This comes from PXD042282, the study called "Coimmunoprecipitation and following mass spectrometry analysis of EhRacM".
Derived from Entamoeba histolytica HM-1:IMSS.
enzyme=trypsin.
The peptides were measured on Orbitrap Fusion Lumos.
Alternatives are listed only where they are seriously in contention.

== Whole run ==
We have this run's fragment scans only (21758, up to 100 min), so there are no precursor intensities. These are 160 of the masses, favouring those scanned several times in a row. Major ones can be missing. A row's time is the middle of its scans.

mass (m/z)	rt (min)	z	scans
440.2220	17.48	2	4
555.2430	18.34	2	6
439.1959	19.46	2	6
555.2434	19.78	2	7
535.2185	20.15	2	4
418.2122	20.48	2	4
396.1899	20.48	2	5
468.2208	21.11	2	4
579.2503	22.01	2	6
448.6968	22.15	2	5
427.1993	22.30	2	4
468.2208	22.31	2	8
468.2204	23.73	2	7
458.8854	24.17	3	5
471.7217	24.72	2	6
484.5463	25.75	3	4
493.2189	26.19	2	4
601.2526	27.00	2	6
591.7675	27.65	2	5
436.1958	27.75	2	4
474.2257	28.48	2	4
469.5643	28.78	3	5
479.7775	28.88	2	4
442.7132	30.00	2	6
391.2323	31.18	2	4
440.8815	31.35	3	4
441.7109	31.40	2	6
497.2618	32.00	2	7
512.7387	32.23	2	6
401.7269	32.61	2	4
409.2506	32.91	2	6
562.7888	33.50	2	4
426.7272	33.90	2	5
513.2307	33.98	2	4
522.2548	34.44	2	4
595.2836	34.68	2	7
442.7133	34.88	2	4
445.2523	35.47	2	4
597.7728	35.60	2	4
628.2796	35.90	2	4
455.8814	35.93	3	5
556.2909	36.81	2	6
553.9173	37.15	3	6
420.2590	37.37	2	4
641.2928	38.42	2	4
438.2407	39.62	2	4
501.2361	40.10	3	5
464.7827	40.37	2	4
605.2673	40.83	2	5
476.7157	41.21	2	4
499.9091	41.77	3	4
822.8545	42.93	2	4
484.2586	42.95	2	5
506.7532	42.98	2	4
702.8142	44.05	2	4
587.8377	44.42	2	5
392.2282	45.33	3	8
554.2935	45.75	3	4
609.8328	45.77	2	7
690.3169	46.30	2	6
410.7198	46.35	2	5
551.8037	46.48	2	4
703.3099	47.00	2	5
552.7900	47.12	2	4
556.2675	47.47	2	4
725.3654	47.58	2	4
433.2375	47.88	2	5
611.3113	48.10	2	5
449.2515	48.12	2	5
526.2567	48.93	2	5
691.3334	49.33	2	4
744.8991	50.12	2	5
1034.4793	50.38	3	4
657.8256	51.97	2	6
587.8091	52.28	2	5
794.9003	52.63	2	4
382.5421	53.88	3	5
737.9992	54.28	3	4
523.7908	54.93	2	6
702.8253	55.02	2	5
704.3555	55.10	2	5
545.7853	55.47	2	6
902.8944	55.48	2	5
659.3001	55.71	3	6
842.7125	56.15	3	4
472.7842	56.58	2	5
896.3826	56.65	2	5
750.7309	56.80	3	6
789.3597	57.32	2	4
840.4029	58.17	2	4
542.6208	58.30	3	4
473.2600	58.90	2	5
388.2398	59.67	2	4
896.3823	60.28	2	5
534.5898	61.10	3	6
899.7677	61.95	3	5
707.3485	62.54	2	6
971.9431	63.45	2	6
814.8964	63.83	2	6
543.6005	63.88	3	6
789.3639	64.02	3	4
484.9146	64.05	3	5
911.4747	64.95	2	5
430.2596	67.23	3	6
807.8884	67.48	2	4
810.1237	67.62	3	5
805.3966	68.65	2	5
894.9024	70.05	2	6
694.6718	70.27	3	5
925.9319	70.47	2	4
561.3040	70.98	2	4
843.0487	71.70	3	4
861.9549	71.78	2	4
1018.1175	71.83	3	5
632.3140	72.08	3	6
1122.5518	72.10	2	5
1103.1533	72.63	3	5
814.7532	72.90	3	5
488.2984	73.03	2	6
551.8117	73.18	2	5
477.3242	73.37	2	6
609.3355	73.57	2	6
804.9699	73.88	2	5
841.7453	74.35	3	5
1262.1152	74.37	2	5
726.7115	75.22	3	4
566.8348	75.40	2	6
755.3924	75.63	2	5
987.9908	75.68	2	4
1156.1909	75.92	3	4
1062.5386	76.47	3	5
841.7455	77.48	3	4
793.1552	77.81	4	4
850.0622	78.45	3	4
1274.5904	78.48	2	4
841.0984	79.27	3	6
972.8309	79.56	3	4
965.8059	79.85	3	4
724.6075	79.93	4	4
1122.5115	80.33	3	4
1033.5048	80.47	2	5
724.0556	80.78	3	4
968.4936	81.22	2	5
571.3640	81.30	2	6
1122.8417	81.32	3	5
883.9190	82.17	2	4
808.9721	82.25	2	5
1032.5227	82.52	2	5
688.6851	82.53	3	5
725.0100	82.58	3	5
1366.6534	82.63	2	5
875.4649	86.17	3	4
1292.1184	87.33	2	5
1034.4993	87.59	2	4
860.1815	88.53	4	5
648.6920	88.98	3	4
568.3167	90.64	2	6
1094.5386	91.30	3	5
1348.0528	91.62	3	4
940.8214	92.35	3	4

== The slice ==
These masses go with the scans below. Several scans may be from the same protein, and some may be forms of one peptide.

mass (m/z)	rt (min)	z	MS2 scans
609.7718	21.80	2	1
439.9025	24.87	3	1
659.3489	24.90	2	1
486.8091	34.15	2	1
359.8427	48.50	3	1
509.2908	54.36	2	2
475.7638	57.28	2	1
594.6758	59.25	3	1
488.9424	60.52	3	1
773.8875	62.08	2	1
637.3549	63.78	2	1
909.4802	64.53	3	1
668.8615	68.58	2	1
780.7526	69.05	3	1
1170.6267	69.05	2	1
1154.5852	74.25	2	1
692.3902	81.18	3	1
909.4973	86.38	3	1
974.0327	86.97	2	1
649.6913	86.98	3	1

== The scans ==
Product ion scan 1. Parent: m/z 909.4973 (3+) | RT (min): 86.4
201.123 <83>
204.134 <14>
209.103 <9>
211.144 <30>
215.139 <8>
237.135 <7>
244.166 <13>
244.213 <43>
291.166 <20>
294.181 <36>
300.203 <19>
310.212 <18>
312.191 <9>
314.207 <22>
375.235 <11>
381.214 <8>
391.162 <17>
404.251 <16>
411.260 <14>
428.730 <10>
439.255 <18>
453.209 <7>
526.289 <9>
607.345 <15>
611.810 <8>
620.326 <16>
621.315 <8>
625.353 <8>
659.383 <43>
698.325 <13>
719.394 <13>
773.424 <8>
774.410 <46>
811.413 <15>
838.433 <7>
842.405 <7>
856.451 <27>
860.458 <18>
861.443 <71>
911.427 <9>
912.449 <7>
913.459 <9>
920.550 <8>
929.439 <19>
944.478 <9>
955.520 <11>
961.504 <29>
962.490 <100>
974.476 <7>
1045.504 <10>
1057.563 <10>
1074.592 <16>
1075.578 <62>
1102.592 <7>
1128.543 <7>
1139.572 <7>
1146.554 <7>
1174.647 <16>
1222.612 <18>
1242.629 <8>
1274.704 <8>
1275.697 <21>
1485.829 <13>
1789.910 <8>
Rank 1: TVIPIVESVGC(+57.02)SPITVLTSNGNLTVR (strong)
Source protein: Haloacid dehalogenase-like hydrolase (EHI_151930, C4LSN2)
Fragment assignments: y3 (375.235), y6 (659.383), y7 (773.424), y8 (860.458), y9 (961.504), y10 (1074.592), y12 (1274.704), b2 (201.123), b3 (314.207), b4 (411.260), b12 (1242.629), y9-17 (944.478), y10-17 (1057.563), b9-18 (920.550), int PIT-18 (294.181), int VIP (310.212), int PIT (312.191), int PIVE (439.255), int PIVES (526.289), int PIVESV (625.353)
Likely also present: DAFGVAHIYATFNDTFVHVTDISGK [z=3] - y2 (204.134), y3 (291.166), b4 (391.162), y4 (404.251), y6 (620.326), b7 (698.325), y7 (719.394), b8 (811.413), y8 (856.451), y9 (955.520), b9 (974.476), b10 (1045.504), y10 (1102.592), b11 (1146.554)

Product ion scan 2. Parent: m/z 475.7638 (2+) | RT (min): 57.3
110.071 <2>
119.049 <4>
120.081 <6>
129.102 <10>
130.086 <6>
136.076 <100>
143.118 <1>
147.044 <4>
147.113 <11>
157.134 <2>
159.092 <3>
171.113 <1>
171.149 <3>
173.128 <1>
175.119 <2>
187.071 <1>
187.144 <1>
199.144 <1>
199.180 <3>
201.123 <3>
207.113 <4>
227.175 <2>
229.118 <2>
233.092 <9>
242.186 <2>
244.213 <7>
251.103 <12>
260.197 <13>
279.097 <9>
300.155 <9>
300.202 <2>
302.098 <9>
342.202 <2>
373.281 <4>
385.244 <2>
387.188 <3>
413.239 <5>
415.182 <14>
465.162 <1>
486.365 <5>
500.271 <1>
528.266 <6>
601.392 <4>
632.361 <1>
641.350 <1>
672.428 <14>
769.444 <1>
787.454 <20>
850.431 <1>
Rank 1: YDADLILK (very strong)
Source protein: Translation initiation factor, putative (EHI_179390, C4M9X9)
Fragment assignments: y1 (147.113), y2 (260.197), y3 (373.281), y4 (486.365), y5 (601.392), y6 (672.428), y7 (787.454), b2 (279.097), b4 (465.162), y1-18 (129.102), y1-17 (130.086), y2-18 (242.186), y7-18 (769.444), a2 (251.103), int DA (187.071), int LI-28 (199.180), int DL-28 (201.123), int LI (227.175), int DL (229.118), int ADL (300.155), int DAD (302.098), int DLI (342.202), int ADLI (413.239), int DADL (415.182), imm. Y (136.076)

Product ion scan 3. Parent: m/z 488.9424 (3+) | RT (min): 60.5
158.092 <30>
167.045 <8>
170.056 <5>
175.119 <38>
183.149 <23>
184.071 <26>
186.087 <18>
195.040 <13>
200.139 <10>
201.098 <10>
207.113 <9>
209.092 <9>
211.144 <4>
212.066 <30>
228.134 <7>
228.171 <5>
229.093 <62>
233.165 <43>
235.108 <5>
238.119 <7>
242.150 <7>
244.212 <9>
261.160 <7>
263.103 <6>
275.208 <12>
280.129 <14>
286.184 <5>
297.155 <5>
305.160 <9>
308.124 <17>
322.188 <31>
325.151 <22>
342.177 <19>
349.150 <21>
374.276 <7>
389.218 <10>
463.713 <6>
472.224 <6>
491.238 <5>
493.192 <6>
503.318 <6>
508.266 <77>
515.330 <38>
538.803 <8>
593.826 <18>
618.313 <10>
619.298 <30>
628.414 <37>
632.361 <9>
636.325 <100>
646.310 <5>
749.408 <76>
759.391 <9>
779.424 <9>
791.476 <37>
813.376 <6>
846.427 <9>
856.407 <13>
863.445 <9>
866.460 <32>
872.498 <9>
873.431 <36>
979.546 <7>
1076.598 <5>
Rank 1: FIQPISFEEVKK (strong)
Source protein: Haloacid dehalogenase-like hydrolase (EHI_151930, C4LSN2)
Fragment assignments: y2 (275.208), y3 (374.276), y4 (503.318), y5 (632.361), y6 (779.424), y7 (866.460), y8 (979.546), y9 (1076.598), y9^2 (538.803), b2 (261.160), b3 (389.218), y10-18^2 (593.826), a2 (233.165)
Likely also present: NNLQWFR [z=2] - y1 (175.119), b2 (229.093), y2 (322.188), b3 (342.177), y3 (508.266), y4 (636.325), y5 (749.408)

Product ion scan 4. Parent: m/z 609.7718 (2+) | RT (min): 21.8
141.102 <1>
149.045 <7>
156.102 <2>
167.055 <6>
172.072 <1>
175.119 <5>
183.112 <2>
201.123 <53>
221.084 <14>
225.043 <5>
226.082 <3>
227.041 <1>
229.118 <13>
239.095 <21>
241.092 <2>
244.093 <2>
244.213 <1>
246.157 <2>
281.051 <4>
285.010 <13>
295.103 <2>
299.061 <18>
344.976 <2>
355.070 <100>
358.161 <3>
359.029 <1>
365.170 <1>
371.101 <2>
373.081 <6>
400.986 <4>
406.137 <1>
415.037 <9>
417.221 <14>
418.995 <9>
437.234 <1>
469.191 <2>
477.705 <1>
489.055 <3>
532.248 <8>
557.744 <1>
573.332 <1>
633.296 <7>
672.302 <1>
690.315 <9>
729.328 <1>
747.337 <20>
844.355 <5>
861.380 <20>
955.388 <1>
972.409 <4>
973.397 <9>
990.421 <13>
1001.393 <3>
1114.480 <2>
Rank 1: DIENGGTDGNAR (very strong)
Source protein: Haloacid dehalogenase-like hydrolase (EHI_151930, C4LSN2)
Fragment assignments: y1 (175.119), y2 (246.157), y4 (417.221), y5 (532.248), y6 (633.296), y7 (690.315), y8 (747.337), y9 (861.380), y10 (990.421), b2 (229.118), b3 (358.161), y7-18 (672.302), y8-18 (729.328), y8-18^2 (365.170), y9-17 (844.355), y10-18 (972.409), a2 (201.123), int NG (172.072), int EN-18 (226.082), int EN (244.093)

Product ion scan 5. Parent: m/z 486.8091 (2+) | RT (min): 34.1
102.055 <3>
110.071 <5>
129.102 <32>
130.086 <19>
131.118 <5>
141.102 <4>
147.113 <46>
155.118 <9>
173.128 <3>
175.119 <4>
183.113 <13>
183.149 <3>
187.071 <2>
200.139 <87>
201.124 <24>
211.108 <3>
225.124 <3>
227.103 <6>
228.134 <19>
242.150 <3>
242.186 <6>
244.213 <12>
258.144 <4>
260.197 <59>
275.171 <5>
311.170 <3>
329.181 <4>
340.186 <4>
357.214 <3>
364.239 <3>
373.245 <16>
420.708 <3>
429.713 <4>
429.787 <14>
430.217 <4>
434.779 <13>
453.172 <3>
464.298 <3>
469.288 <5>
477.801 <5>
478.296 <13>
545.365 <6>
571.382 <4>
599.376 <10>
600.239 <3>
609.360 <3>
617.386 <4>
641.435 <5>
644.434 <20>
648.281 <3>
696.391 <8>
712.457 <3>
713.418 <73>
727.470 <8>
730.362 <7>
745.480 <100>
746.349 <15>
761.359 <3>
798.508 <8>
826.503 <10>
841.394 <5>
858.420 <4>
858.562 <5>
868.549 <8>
Rank 1: DLKKLDLK (very weak)
Source protein: Uncharacterized protein (EHI_146940, C4M8S5), if the peptide is right
Fragment assignments: y1 (147.113), y2 (260.197), b3 (357.214), b6 (713.418), b7 (826.503), y1-18 (129.102), y1-17 (130.086), y2-18 (242.186), y5-17 (599.376), y6-17 (727.470), y6-17^2 (364.239), b2-18 (211.108), b3-17 (340.186), b6-17 (696.391), a2 (201.124), a7 (798.508), parent-18^2 (477.801), parent-17^2 (478.296)

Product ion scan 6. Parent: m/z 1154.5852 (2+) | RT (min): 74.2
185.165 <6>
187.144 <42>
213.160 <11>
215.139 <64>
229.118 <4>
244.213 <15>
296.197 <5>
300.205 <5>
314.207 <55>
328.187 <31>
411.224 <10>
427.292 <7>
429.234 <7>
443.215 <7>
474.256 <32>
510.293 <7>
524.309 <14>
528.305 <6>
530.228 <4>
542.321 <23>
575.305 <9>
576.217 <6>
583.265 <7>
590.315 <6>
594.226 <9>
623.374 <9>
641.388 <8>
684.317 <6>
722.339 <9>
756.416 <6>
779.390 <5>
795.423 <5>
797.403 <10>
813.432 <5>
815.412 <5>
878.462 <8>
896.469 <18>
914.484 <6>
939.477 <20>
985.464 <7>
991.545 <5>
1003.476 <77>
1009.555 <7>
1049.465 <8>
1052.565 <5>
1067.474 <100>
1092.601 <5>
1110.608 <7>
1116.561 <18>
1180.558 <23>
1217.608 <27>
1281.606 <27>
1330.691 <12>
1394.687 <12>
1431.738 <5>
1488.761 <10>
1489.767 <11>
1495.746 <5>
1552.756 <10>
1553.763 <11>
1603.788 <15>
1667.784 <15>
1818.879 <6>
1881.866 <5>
Rank 1: TIVLDVDGTLTLPTM(+15.99)M(+15.99)TPTEK (very strong)
Source protein: Haloacid dehalogenase-like hydrolase (EHI_151930, C4LSN2)
Fragment assignments: y4 (474.256), y5 (575.305), y6 (722.339), y9 (1067.474), y10 (1180.558), y11 (1281.606), y12 (1394.687), y13 (1495.746), y14 (1552.756), y15 (1667.784), y17 (1881.866), b2 (215.139), b3 (314.207), b4 (427.292), b5 (542.321), b6 (641.388), b7 (756.416), b8 (813.432), b9 (914.484), y9-64 (1003.476), y9-18 (1049.465), y10-64 (1116.561), y11-64 (1217.608), y12-64 (1330.691), y13-64 (1431.738), y14-64 (1488.761), y15-64 (1603.788), b3-18 (296.197), b5-18 (524.309), b6-18 (623.374), b8-18 (795.423), b9-18 (896.469), b10-18 (1009.555), b11-18 (1110.608), a2 (187.144), int IV-28 (185.165), int IV (213.160), int LD (229.118), int VLD (328.187), int LDVD (443.215), int PTM(+15.99)M(+15.99)T (594.226), y14-64 isotope (1489.767), y14 isotope (1553.763)

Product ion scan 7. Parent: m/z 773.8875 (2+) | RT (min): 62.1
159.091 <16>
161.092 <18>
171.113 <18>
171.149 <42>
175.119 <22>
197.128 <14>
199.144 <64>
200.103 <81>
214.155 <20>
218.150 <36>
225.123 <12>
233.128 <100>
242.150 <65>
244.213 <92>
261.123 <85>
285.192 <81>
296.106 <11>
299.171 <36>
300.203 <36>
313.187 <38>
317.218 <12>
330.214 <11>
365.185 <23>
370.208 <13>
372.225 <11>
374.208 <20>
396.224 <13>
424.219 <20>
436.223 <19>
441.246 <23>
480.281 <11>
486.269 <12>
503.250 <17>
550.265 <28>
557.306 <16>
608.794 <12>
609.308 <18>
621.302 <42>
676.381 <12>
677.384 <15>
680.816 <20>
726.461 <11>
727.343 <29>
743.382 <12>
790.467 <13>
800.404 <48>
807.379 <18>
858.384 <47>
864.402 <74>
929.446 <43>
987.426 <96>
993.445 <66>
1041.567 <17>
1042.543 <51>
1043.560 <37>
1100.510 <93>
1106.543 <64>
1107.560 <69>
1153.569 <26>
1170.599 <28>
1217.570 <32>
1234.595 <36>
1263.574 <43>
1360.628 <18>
Rank 1: AAGIQLEGWANAM(+15.99)AK (very strong)
Source protein: 60S acidic riboomal protein P1, putative (EHI_042920, C4M660)
Fragment assignments: y2 (218.150), y3 (365.185), y4 (436.223), y5 (550.265), y6 (621.302), y7 (807.379), y8 (864.402), y9 (993.445), y11 (1234.595), b3 (200.103), b4 (313.187), b5 (441.246), y4-64 (372.225), y5-64 (486.269), y6-64 (557.306), y7-64 (743.382), y8-64 (800.404), y9-64 (929.446), y11-17 (1217.570), y11-18^2 (608.794), b5-17 (424.219), a4 (285.192), int AGI (242.150), int GIQ (299.171), int AGIQ (370.208), imm. W (159.091)
Likely also present: TSPYIEMSC(+57.02)YVAK [z=2] - y3 (317.218), y4 (480.281), y6 (727.343), y7 (858.384), y8 (987.426), y9 (1100.510), y10 (1263.574), y11 (1360.628)

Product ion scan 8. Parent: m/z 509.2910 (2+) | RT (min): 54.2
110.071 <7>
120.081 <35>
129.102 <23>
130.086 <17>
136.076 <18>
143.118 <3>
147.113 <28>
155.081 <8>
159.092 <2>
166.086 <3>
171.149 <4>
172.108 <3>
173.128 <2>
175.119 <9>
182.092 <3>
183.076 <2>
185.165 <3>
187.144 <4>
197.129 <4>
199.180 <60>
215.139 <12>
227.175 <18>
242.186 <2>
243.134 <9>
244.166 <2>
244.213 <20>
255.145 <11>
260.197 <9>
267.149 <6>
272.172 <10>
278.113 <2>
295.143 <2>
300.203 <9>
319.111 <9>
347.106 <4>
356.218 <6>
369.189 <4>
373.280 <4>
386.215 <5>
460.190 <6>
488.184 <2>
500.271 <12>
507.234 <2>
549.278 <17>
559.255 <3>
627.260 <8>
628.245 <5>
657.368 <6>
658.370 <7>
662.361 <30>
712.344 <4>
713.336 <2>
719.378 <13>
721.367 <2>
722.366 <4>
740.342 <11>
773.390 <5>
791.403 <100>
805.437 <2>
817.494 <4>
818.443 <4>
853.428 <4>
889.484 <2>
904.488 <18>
Rank 1: IIELYNPR (very strong)
Source protein: Haloacid dehalogenase-like hydrolase (EHI_151930, C4LSN2)
Fragment assignments: y1 (175.119), y2 (272.172), y3 (386.215), y4 (549.278), y5 (662.361), y6 (791.403), y7 (904.488), b2 (227.175), b3 (356.218), y2-17 (255.145), y3-17 (369.189), y6-18 (773.390), a2 (199.180), int IE-28 (215.139), int IE (243.134), int YN (278.113), imm. Y (136.076)

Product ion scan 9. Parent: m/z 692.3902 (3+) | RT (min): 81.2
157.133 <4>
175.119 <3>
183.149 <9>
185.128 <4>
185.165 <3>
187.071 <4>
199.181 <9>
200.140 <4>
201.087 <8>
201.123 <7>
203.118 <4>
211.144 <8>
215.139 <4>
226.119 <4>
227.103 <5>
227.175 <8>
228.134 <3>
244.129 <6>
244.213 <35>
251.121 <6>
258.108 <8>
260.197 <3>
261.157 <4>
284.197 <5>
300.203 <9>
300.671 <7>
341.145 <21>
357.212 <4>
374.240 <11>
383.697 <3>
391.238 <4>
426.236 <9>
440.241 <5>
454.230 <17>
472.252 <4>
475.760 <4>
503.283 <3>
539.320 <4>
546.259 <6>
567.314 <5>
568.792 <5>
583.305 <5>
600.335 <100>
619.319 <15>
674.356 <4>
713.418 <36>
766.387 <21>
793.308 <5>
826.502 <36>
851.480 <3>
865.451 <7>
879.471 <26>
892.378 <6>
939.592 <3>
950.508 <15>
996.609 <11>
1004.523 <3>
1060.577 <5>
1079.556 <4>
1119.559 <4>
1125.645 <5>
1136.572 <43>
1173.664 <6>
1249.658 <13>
Rank 1: KAASNFFLAEGILLPENIK (very strong)
Source protein: Translation initiation factor, putative (EHI_179390, C4M9X9)
Fragment assignments: y2 (260.197), y3 (374.240), y4 (503.283), y5 (600.335), y5^2 (300.671), y6 (713.418), y6^2 (357.212), y7 (826.502), y8 (939.592), y9 (996.609), y10 (1125.645), b2 (200.140), b5 (472.252), b6 (619.319), b7 (766.387), b7^2 (383.697), b8 (879.471), b8^2 (440.241), b9 (950.508), b9^2 (475.760), b10 (1079.556), b11 (1136.572), b11^2 (568.792), b12 (1249.658), y5-17 (583.305), a8 (851.480), int LA-28 (157.133), int LP-28 (183.149), int LA (185.128), int EG (187.071), int IL-28 (199.181), int AE (201.087), int LP (211.144), int PE (227.103), int IL (227.175), int NI (228.134), int AEG (258.108), int GIL (284.197), int PEN (341.145), int LPEN (454.230)

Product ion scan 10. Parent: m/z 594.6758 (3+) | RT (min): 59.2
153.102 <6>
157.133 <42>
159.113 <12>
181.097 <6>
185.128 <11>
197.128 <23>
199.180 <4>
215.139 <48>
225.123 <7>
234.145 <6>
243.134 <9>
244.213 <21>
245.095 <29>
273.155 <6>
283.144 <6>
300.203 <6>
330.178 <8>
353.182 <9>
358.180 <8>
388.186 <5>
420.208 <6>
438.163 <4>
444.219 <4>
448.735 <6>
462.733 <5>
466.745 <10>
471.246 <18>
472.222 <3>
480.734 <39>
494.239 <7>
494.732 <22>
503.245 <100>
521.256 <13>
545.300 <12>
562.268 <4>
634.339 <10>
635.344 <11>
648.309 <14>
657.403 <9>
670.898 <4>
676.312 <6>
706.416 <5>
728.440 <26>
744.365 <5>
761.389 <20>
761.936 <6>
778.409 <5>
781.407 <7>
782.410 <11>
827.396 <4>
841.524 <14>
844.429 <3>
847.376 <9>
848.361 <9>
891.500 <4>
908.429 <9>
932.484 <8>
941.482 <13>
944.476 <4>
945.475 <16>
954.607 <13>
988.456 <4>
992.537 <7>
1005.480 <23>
Rank 1: EIQAGSEILIASGRPLK (strong)
Source protein: Haloacid dehalogenase-like hydrolase (EHI_151930, C4LSN2)
Fragment assignments: y6 (657.403), y7 (728.440), y8 (841.524), y9 (954.607), y13^2 (670.898), y14^2 (706.416), b2 (243.134), y15-17^2 (761.936), b2-18 (225.123), b3-18 (353.182), a2 (215.139)
Likely also present: EIYFITGESK [z=2] - y2 (234.145), y4 (420.208), y5 (521.256), y6 (634.339), y7 (781.407), y8 (944.476)

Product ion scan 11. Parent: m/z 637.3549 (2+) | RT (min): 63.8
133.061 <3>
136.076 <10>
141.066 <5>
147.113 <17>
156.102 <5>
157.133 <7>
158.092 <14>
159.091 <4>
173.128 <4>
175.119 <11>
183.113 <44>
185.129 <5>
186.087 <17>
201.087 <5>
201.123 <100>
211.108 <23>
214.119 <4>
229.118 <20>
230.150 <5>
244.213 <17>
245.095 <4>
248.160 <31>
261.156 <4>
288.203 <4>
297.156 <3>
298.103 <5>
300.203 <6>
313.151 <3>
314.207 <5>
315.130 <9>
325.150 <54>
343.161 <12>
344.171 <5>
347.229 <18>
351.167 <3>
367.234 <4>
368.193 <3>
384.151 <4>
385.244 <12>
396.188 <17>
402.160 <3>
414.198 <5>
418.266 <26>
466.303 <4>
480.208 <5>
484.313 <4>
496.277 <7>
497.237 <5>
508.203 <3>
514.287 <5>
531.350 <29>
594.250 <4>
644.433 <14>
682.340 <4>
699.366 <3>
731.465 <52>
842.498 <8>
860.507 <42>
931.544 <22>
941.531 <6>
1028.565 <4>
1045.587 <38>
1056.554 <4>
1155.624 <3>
Rank 1: EVNAESILAVTK (very strong)
Source protein: 60S acidic riboomal protein P1, putative (EHI_042920, C4M660)
Fragment assignments: y1 (147.113), y2 (248.160), y3 (347.229), y4 (418.266), y5 (531.350), y6 (644.433), y7 (731.465), y8 (860.507), y9 (931.544), y10 (1045.587), b2 (229.118), b3 (343.161), b4 (414.198), y2-18 (230.150), y6-17^2 (314.207), y8-18 (842.498), y10-17 (1028.565), b2-18 (211.108), b3-18 (325.150), b4-18 (396.188), a2 (201.123), int LA-28 (157.133), int NA-28 (158.092), int LA (185.129), int NA (186.087), int AE (201.087), int VN (214.119), int NAE (315.130), int SILA (385.244), int NAES (402.160)

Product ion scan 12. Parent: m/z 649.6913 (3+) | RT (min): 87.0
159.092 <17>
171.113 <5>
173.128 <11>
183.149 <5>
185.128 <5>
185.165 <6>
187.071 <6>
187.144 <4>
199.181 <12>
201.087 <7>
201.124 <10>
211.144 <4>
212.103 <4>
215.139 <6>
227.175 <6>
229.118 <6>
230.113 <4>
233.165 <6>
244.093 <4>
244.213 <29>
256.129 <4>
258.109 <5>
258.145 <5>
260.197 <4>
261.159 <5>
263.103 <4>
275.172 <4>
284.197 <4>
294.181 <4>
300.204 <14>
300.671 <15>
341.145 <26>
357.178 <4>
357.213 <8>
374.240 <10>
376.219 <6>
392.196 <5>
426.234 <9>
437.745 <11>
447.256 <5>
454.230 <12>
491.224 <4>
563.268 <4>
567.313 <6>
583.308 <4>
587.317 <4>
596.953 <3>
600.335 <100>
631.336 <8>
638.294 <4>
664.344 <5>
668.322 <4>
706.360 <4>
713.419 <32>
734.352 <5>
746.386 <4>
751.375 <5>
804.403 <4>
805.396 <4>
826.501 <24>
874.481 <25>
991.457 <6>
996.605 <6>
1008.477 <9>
Relative to scan 9, the neutral mass is about 128.10 Da lighter. Shared peaks include that scan's y2, y3, y5, y5^2, y6, y6^2, y7 and y9. Moved by the same mass: that scan's b6 to 491.224 (b5 here), b7 to 638.294 (b6 here), b8 to 751.375 (b7 here), b11 to 1008.477 (b10 here).
Rank 1: AASNFFLAEGILLPENIK (very strong)
Source protein: Translation initiation factor, putative (EHI_179390, C4M9X9)
Fragment assignments: y2 (260.197), y3 (374.240), y5 (600.335), y5^2 (300.671), y6 (713.419), y6^2 (357.213), y7 (826.501), y9 (996.605), b3 (230.113), b5 (491.224), b6 (638.294), b7 (751.375), b10 (1008.477), y5-17 (583.308), b3-18 (212.103), b7-17 (734.352), b8-18 (804.403), b10-17 (991.457), int GI (171.113), int LP-28 (183.149), int LA (185.128), int EG (187.071), int IL-28 (199.181), int AE (201.087), int LP (211.144), int IL (227.175), int FL-28 (233.165), int EN (244.093), int AEG (258.109), int FL (261.159), int GIL (284.197), int PEN (341.145), int ENI (357.178), int LPEN (454.230)

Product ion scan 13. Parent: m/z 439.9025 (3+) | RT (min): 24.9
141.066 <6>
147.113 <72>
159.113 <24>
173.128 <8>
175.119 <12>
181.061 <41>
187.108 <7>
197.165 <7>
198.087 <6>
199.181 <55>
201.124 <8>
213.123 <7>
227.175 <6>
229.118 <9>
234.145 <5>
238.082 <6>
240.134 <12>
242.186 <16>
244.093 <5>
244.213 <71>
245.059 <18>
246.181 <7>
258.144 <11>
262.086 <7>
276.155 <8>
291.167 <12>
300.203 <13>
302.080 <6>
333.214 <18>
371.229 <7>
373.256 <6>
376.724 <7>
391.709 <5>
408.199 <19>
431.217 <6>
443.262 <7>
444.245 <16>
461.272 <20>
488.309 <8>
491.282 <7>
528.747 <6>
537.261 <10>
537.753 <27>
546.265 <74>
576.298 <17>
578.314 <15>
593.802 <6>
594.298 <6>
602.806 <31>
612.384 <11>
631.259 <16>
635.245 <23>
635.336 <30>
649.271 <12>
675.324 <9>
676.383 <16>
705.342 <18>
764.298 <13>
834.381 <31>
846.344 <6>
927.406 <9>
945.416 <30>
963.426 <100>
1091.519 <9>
Rank 1: IIKEEEDQSVK (very strong)
Source protein: Haloacid dehalogenase-like hydrolase (EHI_151930, C4LSN2)
Fragment assignments: y1 (147.113), y2 (246.181), y3 (333.214), y4 (461.272), y5 (576.298), y6 (705.342), y7 (834.381), y8 (963.426), y9 (1091.519), y9^2 (546.265), y10^2 (602.806), b2 (227.175), y4-18 (443.262), y4-17 (444.245), y8-18 (945.416), y9-18^2 (537.261), y9-17^2 (537.753), y10-18^2 (593.802), y10-17^2 (594.298), b4-17^2 (234.145), a2 (199.181), int SV-28 (159.113), int SV (187.108), int KE-18 (240.134), int IK (242.186), int DQ (244.093), int KE (258.144), int IKE (371.229)

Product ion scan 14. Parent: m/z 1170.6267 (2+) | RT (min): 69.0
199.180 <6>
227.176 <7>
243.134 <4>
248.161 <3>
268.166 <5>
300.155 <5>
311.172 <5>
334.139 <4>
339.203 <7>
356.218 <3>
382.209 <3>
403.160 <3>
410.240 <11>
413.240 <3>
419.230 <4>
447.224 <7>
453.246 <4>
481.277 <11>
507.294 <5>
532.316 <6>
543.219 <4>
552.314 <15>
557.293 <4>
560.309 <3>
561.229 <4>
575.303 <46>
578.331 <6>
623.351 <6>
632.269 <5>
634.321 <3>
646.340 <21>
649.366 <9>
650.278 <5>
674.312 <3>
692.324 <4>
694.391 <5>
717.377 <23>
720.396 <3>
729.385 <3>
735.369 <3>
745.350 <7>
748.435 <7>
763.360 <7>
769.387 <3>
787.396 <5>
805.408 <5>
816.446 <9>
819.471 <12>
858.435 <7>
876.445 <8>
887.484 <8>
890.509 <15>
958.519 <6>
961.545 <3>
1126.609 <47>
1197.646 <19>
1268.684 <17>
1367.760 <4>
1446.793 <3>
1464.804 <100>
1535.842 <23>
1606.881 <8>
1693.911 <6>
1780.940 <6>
Rank 1: LLEGFSSAAPVAAPAAAVAAPTETK (very strong)
Source protein: 60S acidic riboomal protein P1, putative (EHI_042920, C4M660)
Fragment assignments: y2 (248.161), y5 (575.303), y6 (646.340), y7 (717.377), y8 (816.446), y9 (887.484), y10 (958.519), y12 (1126.609), y13 (1197.646), y14 (1268.684), y15 (1367.760), y16 (1464.804), y17 (1535.842), y18 (1606.881), y19 (1693.911), y20 (1780.940), b2 (227.176), b3 (356.218), b4 (413.240), b5 (560.309), b8 (805.408), b9 (876.445), y5-18 (557.293), y16-18 (1446.793), b8-18 (787.396), b9-18 (858.435), a2 (199.180), a5 (532.316), int LE (243.134), int APV (268.166), int LEG (300.155), int AAPA (311.172), int EGF (334.139), int AAPV (339.203), int PAAAV (410.240), int LEGF (447.224), int PAAAVA (481.277), int PVAAPA (507.294)

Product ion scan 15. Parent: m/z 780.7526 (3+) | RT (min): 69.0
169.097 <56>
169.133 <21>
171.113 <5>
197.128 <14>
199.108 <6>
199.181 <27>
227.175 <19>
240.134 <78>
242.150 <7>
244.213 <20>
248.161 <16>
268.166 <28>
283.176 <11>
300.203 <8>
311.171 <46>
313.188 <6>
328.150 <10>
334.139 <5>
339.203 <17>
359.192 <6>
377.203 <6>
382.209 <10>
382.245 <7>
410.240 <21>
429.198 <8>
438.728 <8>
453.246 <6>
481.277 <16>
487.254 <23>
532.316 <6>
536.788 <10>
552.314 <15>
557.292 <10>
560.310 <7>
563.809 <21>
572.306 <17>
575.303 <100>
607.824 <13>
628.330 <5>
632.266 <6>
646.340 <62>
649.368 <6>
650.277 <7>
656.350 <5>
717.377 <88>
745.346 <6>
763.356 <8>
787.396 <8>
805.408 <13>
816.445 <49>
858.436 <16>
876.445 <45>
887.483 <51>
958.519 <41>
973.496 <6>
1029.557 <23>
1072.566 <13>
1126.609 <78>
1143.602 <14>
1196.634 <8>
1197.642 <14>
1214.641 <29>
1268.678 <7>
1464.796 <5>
Same neutral mass as scan 14, at another charge and at about the same time. Shared peaks include that scan's y7, y8, y9, y10, y12, y13, y14 and y16.
Rank 1: LLEGFSSAAPVAAPAAAVAAPTETK (very strong)
Source protein: 60S acidic riboomal protein P1, putative (EHI_042920, C4M660)
Fragment assignments: y2 (248.161), y3 (377.203), y5 (575.303), y6 (646.340), y7 (717.377), y7^2 (359.192), y8 (816.445), y9 (887.483), y10 (958.519), y11 (1029.557), y12 (1126.609), y12^2 (563.809), y13 (1197.642), y14 (1268.678), y16 (1464.796), b2 (227.175), b5 (560.310), b8 (805.408), b9 (876.445), b10 (973.496), b11 (1072.566), b12 (1143.602), b13 (1214.641), y5-18 (557.292), y6-18 (628.330), b8-18 (787.396), b9-18 (858.436), b13-18 (1196.634), a2 (199.181), a5 (532.316), int AP (169.097), int PV-28 (169.133), int VA (171.113), int PV (197.128), int PT (199.108), int AAP (240.134), int VAA (242.150), int APV (268.166), int AAPA (311.171), int AAAV (313.188), int PTE (328.150), int EGF (334.139), int AAPV (339.203), int PAAAV (410.240), int PTET (429.198), int PAAAVA (481.277)

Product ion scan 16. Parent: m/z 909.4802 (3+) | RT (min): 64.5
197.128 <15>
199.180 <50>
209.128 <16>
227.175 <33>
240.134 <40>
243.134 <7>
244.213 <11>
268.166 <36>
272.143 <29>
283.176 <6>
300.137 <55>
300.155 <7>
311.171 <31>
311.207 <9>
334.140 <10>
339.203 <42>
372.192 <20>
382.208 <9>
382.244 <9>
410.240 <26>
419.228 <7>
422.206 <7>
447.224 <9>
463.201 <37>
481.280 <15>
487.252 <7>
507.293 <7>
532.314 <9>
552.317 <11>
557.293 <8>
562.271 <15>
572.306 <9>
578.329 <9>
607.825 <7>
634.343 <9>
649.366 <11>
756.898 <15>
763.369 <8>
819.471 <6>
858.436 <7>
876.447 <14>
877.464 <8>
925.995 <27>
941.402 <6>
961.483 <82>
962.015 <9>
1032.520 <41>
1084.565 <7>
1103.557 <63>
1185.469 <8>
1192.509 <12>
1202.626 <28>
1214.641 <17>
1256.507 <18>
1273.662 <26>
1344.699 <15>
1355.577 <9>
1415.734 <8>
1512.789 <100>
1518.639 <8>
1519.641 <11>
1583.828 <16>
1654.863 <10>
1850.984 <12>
Compared with scan 14, the neutral mass is about 386.18 Da heavier. Recurring here: that scan's b2 and b9. Shifted by that mass: that scan's y2 to 634.343 (y5 here), y5 to 961.483 (y8 here), y6 to 1032.520 (y9 here), y7 to 1103.557 (y10 here), y8 to 1202.626 (y11 here).
Rank 1: LLEGFSSAAPVAAPAAAVAAPTETKEEK (very strong)
Source protein: 60S acidic riboomal protein P1, putative (EHI_042920, C4M660)
Fragment assignments: y5 (634.343), y8 (961.483), y9 (1032.520), y10 (1103.557), y11 (1202.626), y12 (1273.662), y13 (1344.699), y14 (1415.734), y15 (1512.789), y15^2 (756.898), y16 (1583.828), y17 (1654.863), y18^2 (877.464), y19 (1850.984), y19^2 (925.995), b2 (227.175), b9 (876.447), b13 (1214.641), b9-18 (858.436), a2 (199.180), int PV (197.128), int AAP (240.134), int LE (243.134), int APV (268.166), int LEG (300.155), int AAPA (311.171), int EGF (334.140), int AAPV (339.203), int PAAAV (410.240), int LEGF (447.224), int PAAAVA (481.280), int PVAAPA (507.293), int PTETK (557.293)

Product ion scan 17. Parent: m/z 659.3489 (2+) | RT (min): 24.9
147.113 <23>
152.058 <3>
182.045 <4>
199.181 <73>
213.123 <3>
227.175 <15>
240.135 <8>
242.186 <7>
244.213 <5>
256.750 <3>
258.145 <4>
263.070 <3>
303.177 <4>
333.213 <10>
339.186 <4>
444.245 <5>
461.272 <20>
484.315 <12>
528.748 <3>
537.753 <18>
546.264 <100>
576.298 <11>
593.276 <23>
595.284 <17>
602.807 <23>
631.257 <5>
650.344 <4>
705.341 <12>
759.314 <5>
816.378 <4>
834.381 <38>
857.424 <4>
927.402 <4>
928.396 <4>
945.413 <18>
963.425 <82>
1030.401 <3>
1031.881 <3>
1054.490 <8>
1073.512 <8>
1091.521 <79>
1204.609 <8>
Same neutral mass as scan 13, at another charge and at about the same time. The peaks in common include scan 13's y4, y5, y6, y7, y8, y9, y9^2 and y10^2.
Rank 1: IIKEEEDQSVK (very strong)
Source protein: Haloacid dehalogenase-like hydrolase (EHI_151930, C4LSN2)
Fragment assignments: y1 (147.113), y3 (333.213), y4 (461.272), y5 (576.298), y6 (705.341), y7 (834.381), y8 (963.425), y9 (1091.521), y9^2 (546.264), y10 (1204.609), y10^2 (602.807), b2 (227.175), b4 (484.315), b7 (857.424), y4-17 (444.245), y7-18 (816.378), y8-18 (945.413), y9-18 (1073.512), y9-17^2 (537.753), a2 (199.181), parent-18^2 (650.344), int KE-18 (240.135), int IK (242.186), int KE (258.145)

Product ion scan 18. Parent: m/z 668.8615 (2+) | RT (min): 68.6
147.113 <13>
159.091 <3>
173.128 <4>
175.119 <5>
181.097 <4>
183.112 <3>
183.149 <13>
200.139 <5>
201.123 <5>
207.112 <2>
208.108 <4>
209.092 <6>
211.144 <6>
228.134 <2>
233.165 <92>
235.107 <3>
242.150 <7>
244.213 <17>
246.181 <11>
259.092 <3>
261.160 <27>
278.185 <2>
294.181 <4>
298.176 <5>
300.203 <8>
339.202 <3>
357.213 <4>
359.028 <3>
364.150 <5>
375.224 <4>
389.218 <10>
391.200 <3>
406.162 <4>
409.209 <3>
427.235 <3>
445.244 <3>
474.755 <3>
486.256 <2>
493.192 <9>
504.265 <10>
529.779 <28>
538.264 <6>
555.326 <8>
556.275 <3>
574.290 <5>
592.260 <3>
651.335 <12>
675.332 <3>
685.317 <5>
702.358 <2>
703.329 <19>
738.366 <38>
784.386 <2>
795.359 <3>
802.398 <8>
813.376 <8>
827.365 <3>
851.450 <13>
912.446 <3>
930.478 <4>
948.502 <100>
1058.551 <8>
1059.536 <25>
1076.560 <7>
Relative to scan 3, this peptide measures about 128.10 Da lighter. Shared peaks include that scan's b2 and b3. Moved by the same mass: scan 3's y2 to 147.113 (y1 here), y3 to 246.181 (y2 here), y4 to 375.224 (y3 here), y5 to 504.265 (y4 here), y6 to 651.335 (y5 here).
Rank 1: FIQPISFEEVK (very strong)
Source protein: Haloacid dehalogenase-like hydrolase (EHI_151930, C4LSN2)
Fragment assignments: y1 (147.113), y2 (246.181), y3 (375.224), y4 (504.265), y5 (651.335), y6 (738.366), y7 (851.450), y8 (948.502), y8^2 (474.755), y9 (1076.560), b2 (261.160), b3 (389.218), y3-18 (357.213), y4-18 (486.256), y9-18 (1058.551), y9-17 (1059.536), y9-18^2 (529.779), a2 (233.165), int IS-28 (173.128), int IS-18 (183.112), int PI-28 (183.149), int IS (201.123), int SF-28 (207.112), int PI (211.144), int SF (235.107), int IQ (242.150), int EE (259.092), int PIS (298.176), int IQP (339.202), int SFE (364.150), int FEE (406.162), int PISF (445.244), int SFEE (493.192), int PISFE (574.290), int PISFEE (703.329)

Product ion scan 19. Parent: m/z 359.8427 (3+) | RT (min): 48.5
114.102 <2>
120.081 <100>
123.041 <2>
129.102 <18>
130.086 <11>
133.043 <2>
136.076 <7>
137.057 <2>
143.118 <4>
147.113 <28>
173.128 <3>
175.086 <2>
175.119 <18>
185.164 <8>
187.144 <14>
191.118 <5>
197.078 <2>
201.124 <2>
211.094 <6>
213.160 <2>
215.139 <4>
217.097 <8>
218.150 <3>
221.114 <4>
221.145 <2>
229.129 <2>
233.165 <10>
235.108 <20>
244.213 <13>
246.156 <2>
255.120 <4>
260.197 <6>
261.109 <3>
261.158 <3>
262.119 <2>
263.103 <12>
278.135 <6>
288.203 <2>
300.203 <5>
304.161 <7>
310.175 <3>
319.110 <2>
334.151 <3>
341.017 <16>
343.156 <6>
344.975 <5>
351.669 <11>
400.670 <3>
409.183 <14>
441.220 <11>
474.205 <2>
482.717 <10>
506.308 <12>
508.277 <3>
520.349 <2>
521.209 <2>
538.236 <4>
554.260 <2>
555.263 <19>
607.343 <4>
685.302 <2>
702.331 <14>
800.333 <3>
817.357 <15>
Rank 1: LFDFNHER (very strong)
Source protein: Acetyltransferase, putative (EHI_122100, B1N5B7)
Fragment assignments: y1 (175.119), y2 (304.161), y3 (441.220), y3^2 (221.114), y4 (555.263), y4^2 (278.135), y5 (702.331), y5^2 (351.669), y6 (817.357), y6^2 (409.183), y7^2 (482.717), b2 (261.158), y4-17 (538.236), y5-17 (685.302), y5-17^2 (343.156), y6-17 (800.333), y6-17^2 (400.670), y7-17^2 (474.205), a2 (233.165), int FD-28 (235.108), int FN (262.119), int FD (263.103), imm. F (120.081)

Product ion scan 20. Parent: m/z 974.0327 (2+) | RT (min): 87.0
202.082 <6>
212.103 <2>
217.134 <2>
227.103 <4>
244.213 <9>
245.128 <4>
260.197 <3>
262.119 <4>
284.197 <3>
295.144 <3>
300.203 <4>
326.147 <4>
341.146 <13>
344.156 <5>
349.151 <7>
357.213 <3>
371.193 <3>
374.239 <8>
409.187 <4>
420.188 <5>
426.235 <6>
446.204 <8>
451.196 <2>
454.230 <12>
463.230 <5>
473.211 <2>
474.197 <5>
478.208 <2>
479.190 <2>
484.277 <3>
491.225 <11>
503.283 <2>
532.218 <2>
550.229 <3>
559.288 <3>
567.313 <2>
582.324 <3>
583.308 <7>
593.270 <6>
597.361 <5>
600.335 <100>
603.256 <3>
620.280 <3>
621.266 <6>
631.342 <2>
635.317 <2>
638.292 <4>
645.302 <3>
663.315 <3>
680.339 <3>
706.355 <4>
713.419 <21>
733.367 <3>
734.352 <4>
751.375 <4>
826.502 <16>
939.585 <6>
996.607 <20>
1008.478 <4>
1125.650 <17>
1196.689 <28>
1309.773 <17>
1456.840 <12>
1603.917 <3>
The same neutral mass as scan 12, at another charge and at about the same time. The peaks in common include scan 12's b7, b10, y2, y3, y5, y6, y7 and y9.
Rank 1: AASNFFLAEGILLPENIK (very strong)
Source protein: Translation initiation factor, putative (EHI_179390, C4M9X9)
Fragment assignments: y2 (260.197), y3 (374.239), y4 (503.283), y5 (600.335), y6 (713.419), y7 (826.502), y8 (939.585), y9 (996.607), y10 (1125.650), y11 (1196.689), y12 (1309.773), y13 (1456.840), y14 (1603.917), b4 (344.156), b5 (491.225), b6 (638.292), b7 (751.375), b10 (1008.478), y3-17 (357.213), y5-18 (582.324), y5-17 (583.308), b3-18 (212.103), b4-18 (326.147), b5-18 (473.211), b5-17 (474.197), b6-18 (620.280), b6-17 (621.266), b7-18 (733.367), b7-17 (734.352), a5 (463.230), int SN (202.082), int PE (227.103), int NF (262.119), int GIL (284.197), int FF (295.144), int PEN (341.146), int SNF (349.151), int LAEG (371.193), int NFF (409.187), int ASNF (420.188), int LPEN (454.230)

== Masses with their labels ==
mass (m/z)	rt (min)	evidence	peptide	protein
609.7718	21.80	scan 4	DIENGGTDGNAR	Haloacid dehalogenase-like hydrolase (C4LSN2)
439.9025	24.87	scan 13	IIKEEEDQSVK	Haloacid dehalogenase-like hydrolase (C4LSN2)
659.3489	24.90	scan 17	IIKEEEDQSVK	Haloacid dehalogenase-like hydrolase (C4LSN2)
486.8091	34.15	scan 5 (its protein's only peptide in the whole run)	DLKKLDLK (only a guess)	Uncharacterized protein (C4M8S5), if the peptide is right (rests on one peptide)
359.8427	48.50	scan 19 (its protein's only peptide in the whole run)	LFDFNHER	Acetyltransferase, putative (B1N5B7) (rests on one peptide)
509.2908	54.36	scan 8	IIELYNPR	Haloacid dehalogenase-like hydrolase (C4LSN2)
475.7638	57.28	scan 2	YDADLILK	Translation initiation factor, putative (C4M9X9)
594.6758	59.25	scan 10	EIQAGSEILIASGRPLK	Haloacid dehalogenase-like hydrolase (C4LSN2)
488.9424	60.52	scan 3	FIQPISFEEVKK	Haloacid dehalogenase-like hydrolase (C4LSN2)
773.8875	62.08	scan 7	AAGIQLEGWANAM(+15.99)AK	60S acidic riboomal protein P1, putative (C4M660)
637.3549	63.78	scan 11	EVNAESILAVTK	60S acidic riboomal protein P1, putative (C4M660)
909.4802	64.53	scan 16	LLEGFSSAAPVAAPAAAVAAPTETKEEK	60S acidic riboomal protein P1, putative (C4M660)
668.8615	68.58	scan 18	FIQPISFEEVK	Haloacid dehalogenase-like hydrolase (C4LSN2)
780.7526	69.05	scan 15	LLEGFSSAAPVAAPAAAVAAPTETK	60S acidic riboomal protein P1, putative (C4M660)
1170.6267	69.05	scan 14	LLEGFSSAAPVAAPAAAVAAPTETK	60S acidic riboomal protein P1, putative (C4M660)
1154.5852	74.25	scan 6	TIVLDVDGTLTLPTM(+15.99)M(+15.99)TPTEK	Haloacid dehalogenase-like hydrolase (C4LSN2)
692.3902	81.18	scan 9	KAASNFFLAEGILLPENIK	Translation initiation factor, putative (C4M9X9)
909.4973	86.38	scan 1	TVIPIVESVGC(+57.02)SPITVLTSNGNLTVR	Haloacid dehalogenase-like hydrolase (C4LSN2)
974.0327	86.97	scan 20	AASNFFLAEGILLPENIK	Translation initiation factor, putative (C4M9X9)
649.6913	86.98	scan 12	AASNFFLAEGILLPENIK	Translation initiation factor, putative (C4M9X9)

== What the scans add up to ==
- Scans 1, 3, 4, 6, 8, 10, 13, 17 and 18: 8 peptides of Haloacid dehalogenase-like hydrolase (EHI_151930, C4LSN2). These scans cover residues 8-28, 36-78, 118-129, 136-146, 161-172 and 215-222 of its 303 residues.
- Scans 2, 9, 12 and 20: 3 peptides of Translation initiation factor, putative (EHI_179390, C4M9X9). These scans cover residues 51-58 and 88-106 of its 110 residues.
- Scans 7, 11, 14, 15 and 16: 4 peptides of 60S acidic riboomal protein P1, putative (EHI_042920, C4M660). These scans cover residues 23-49 and 59-86 of its 106 residues.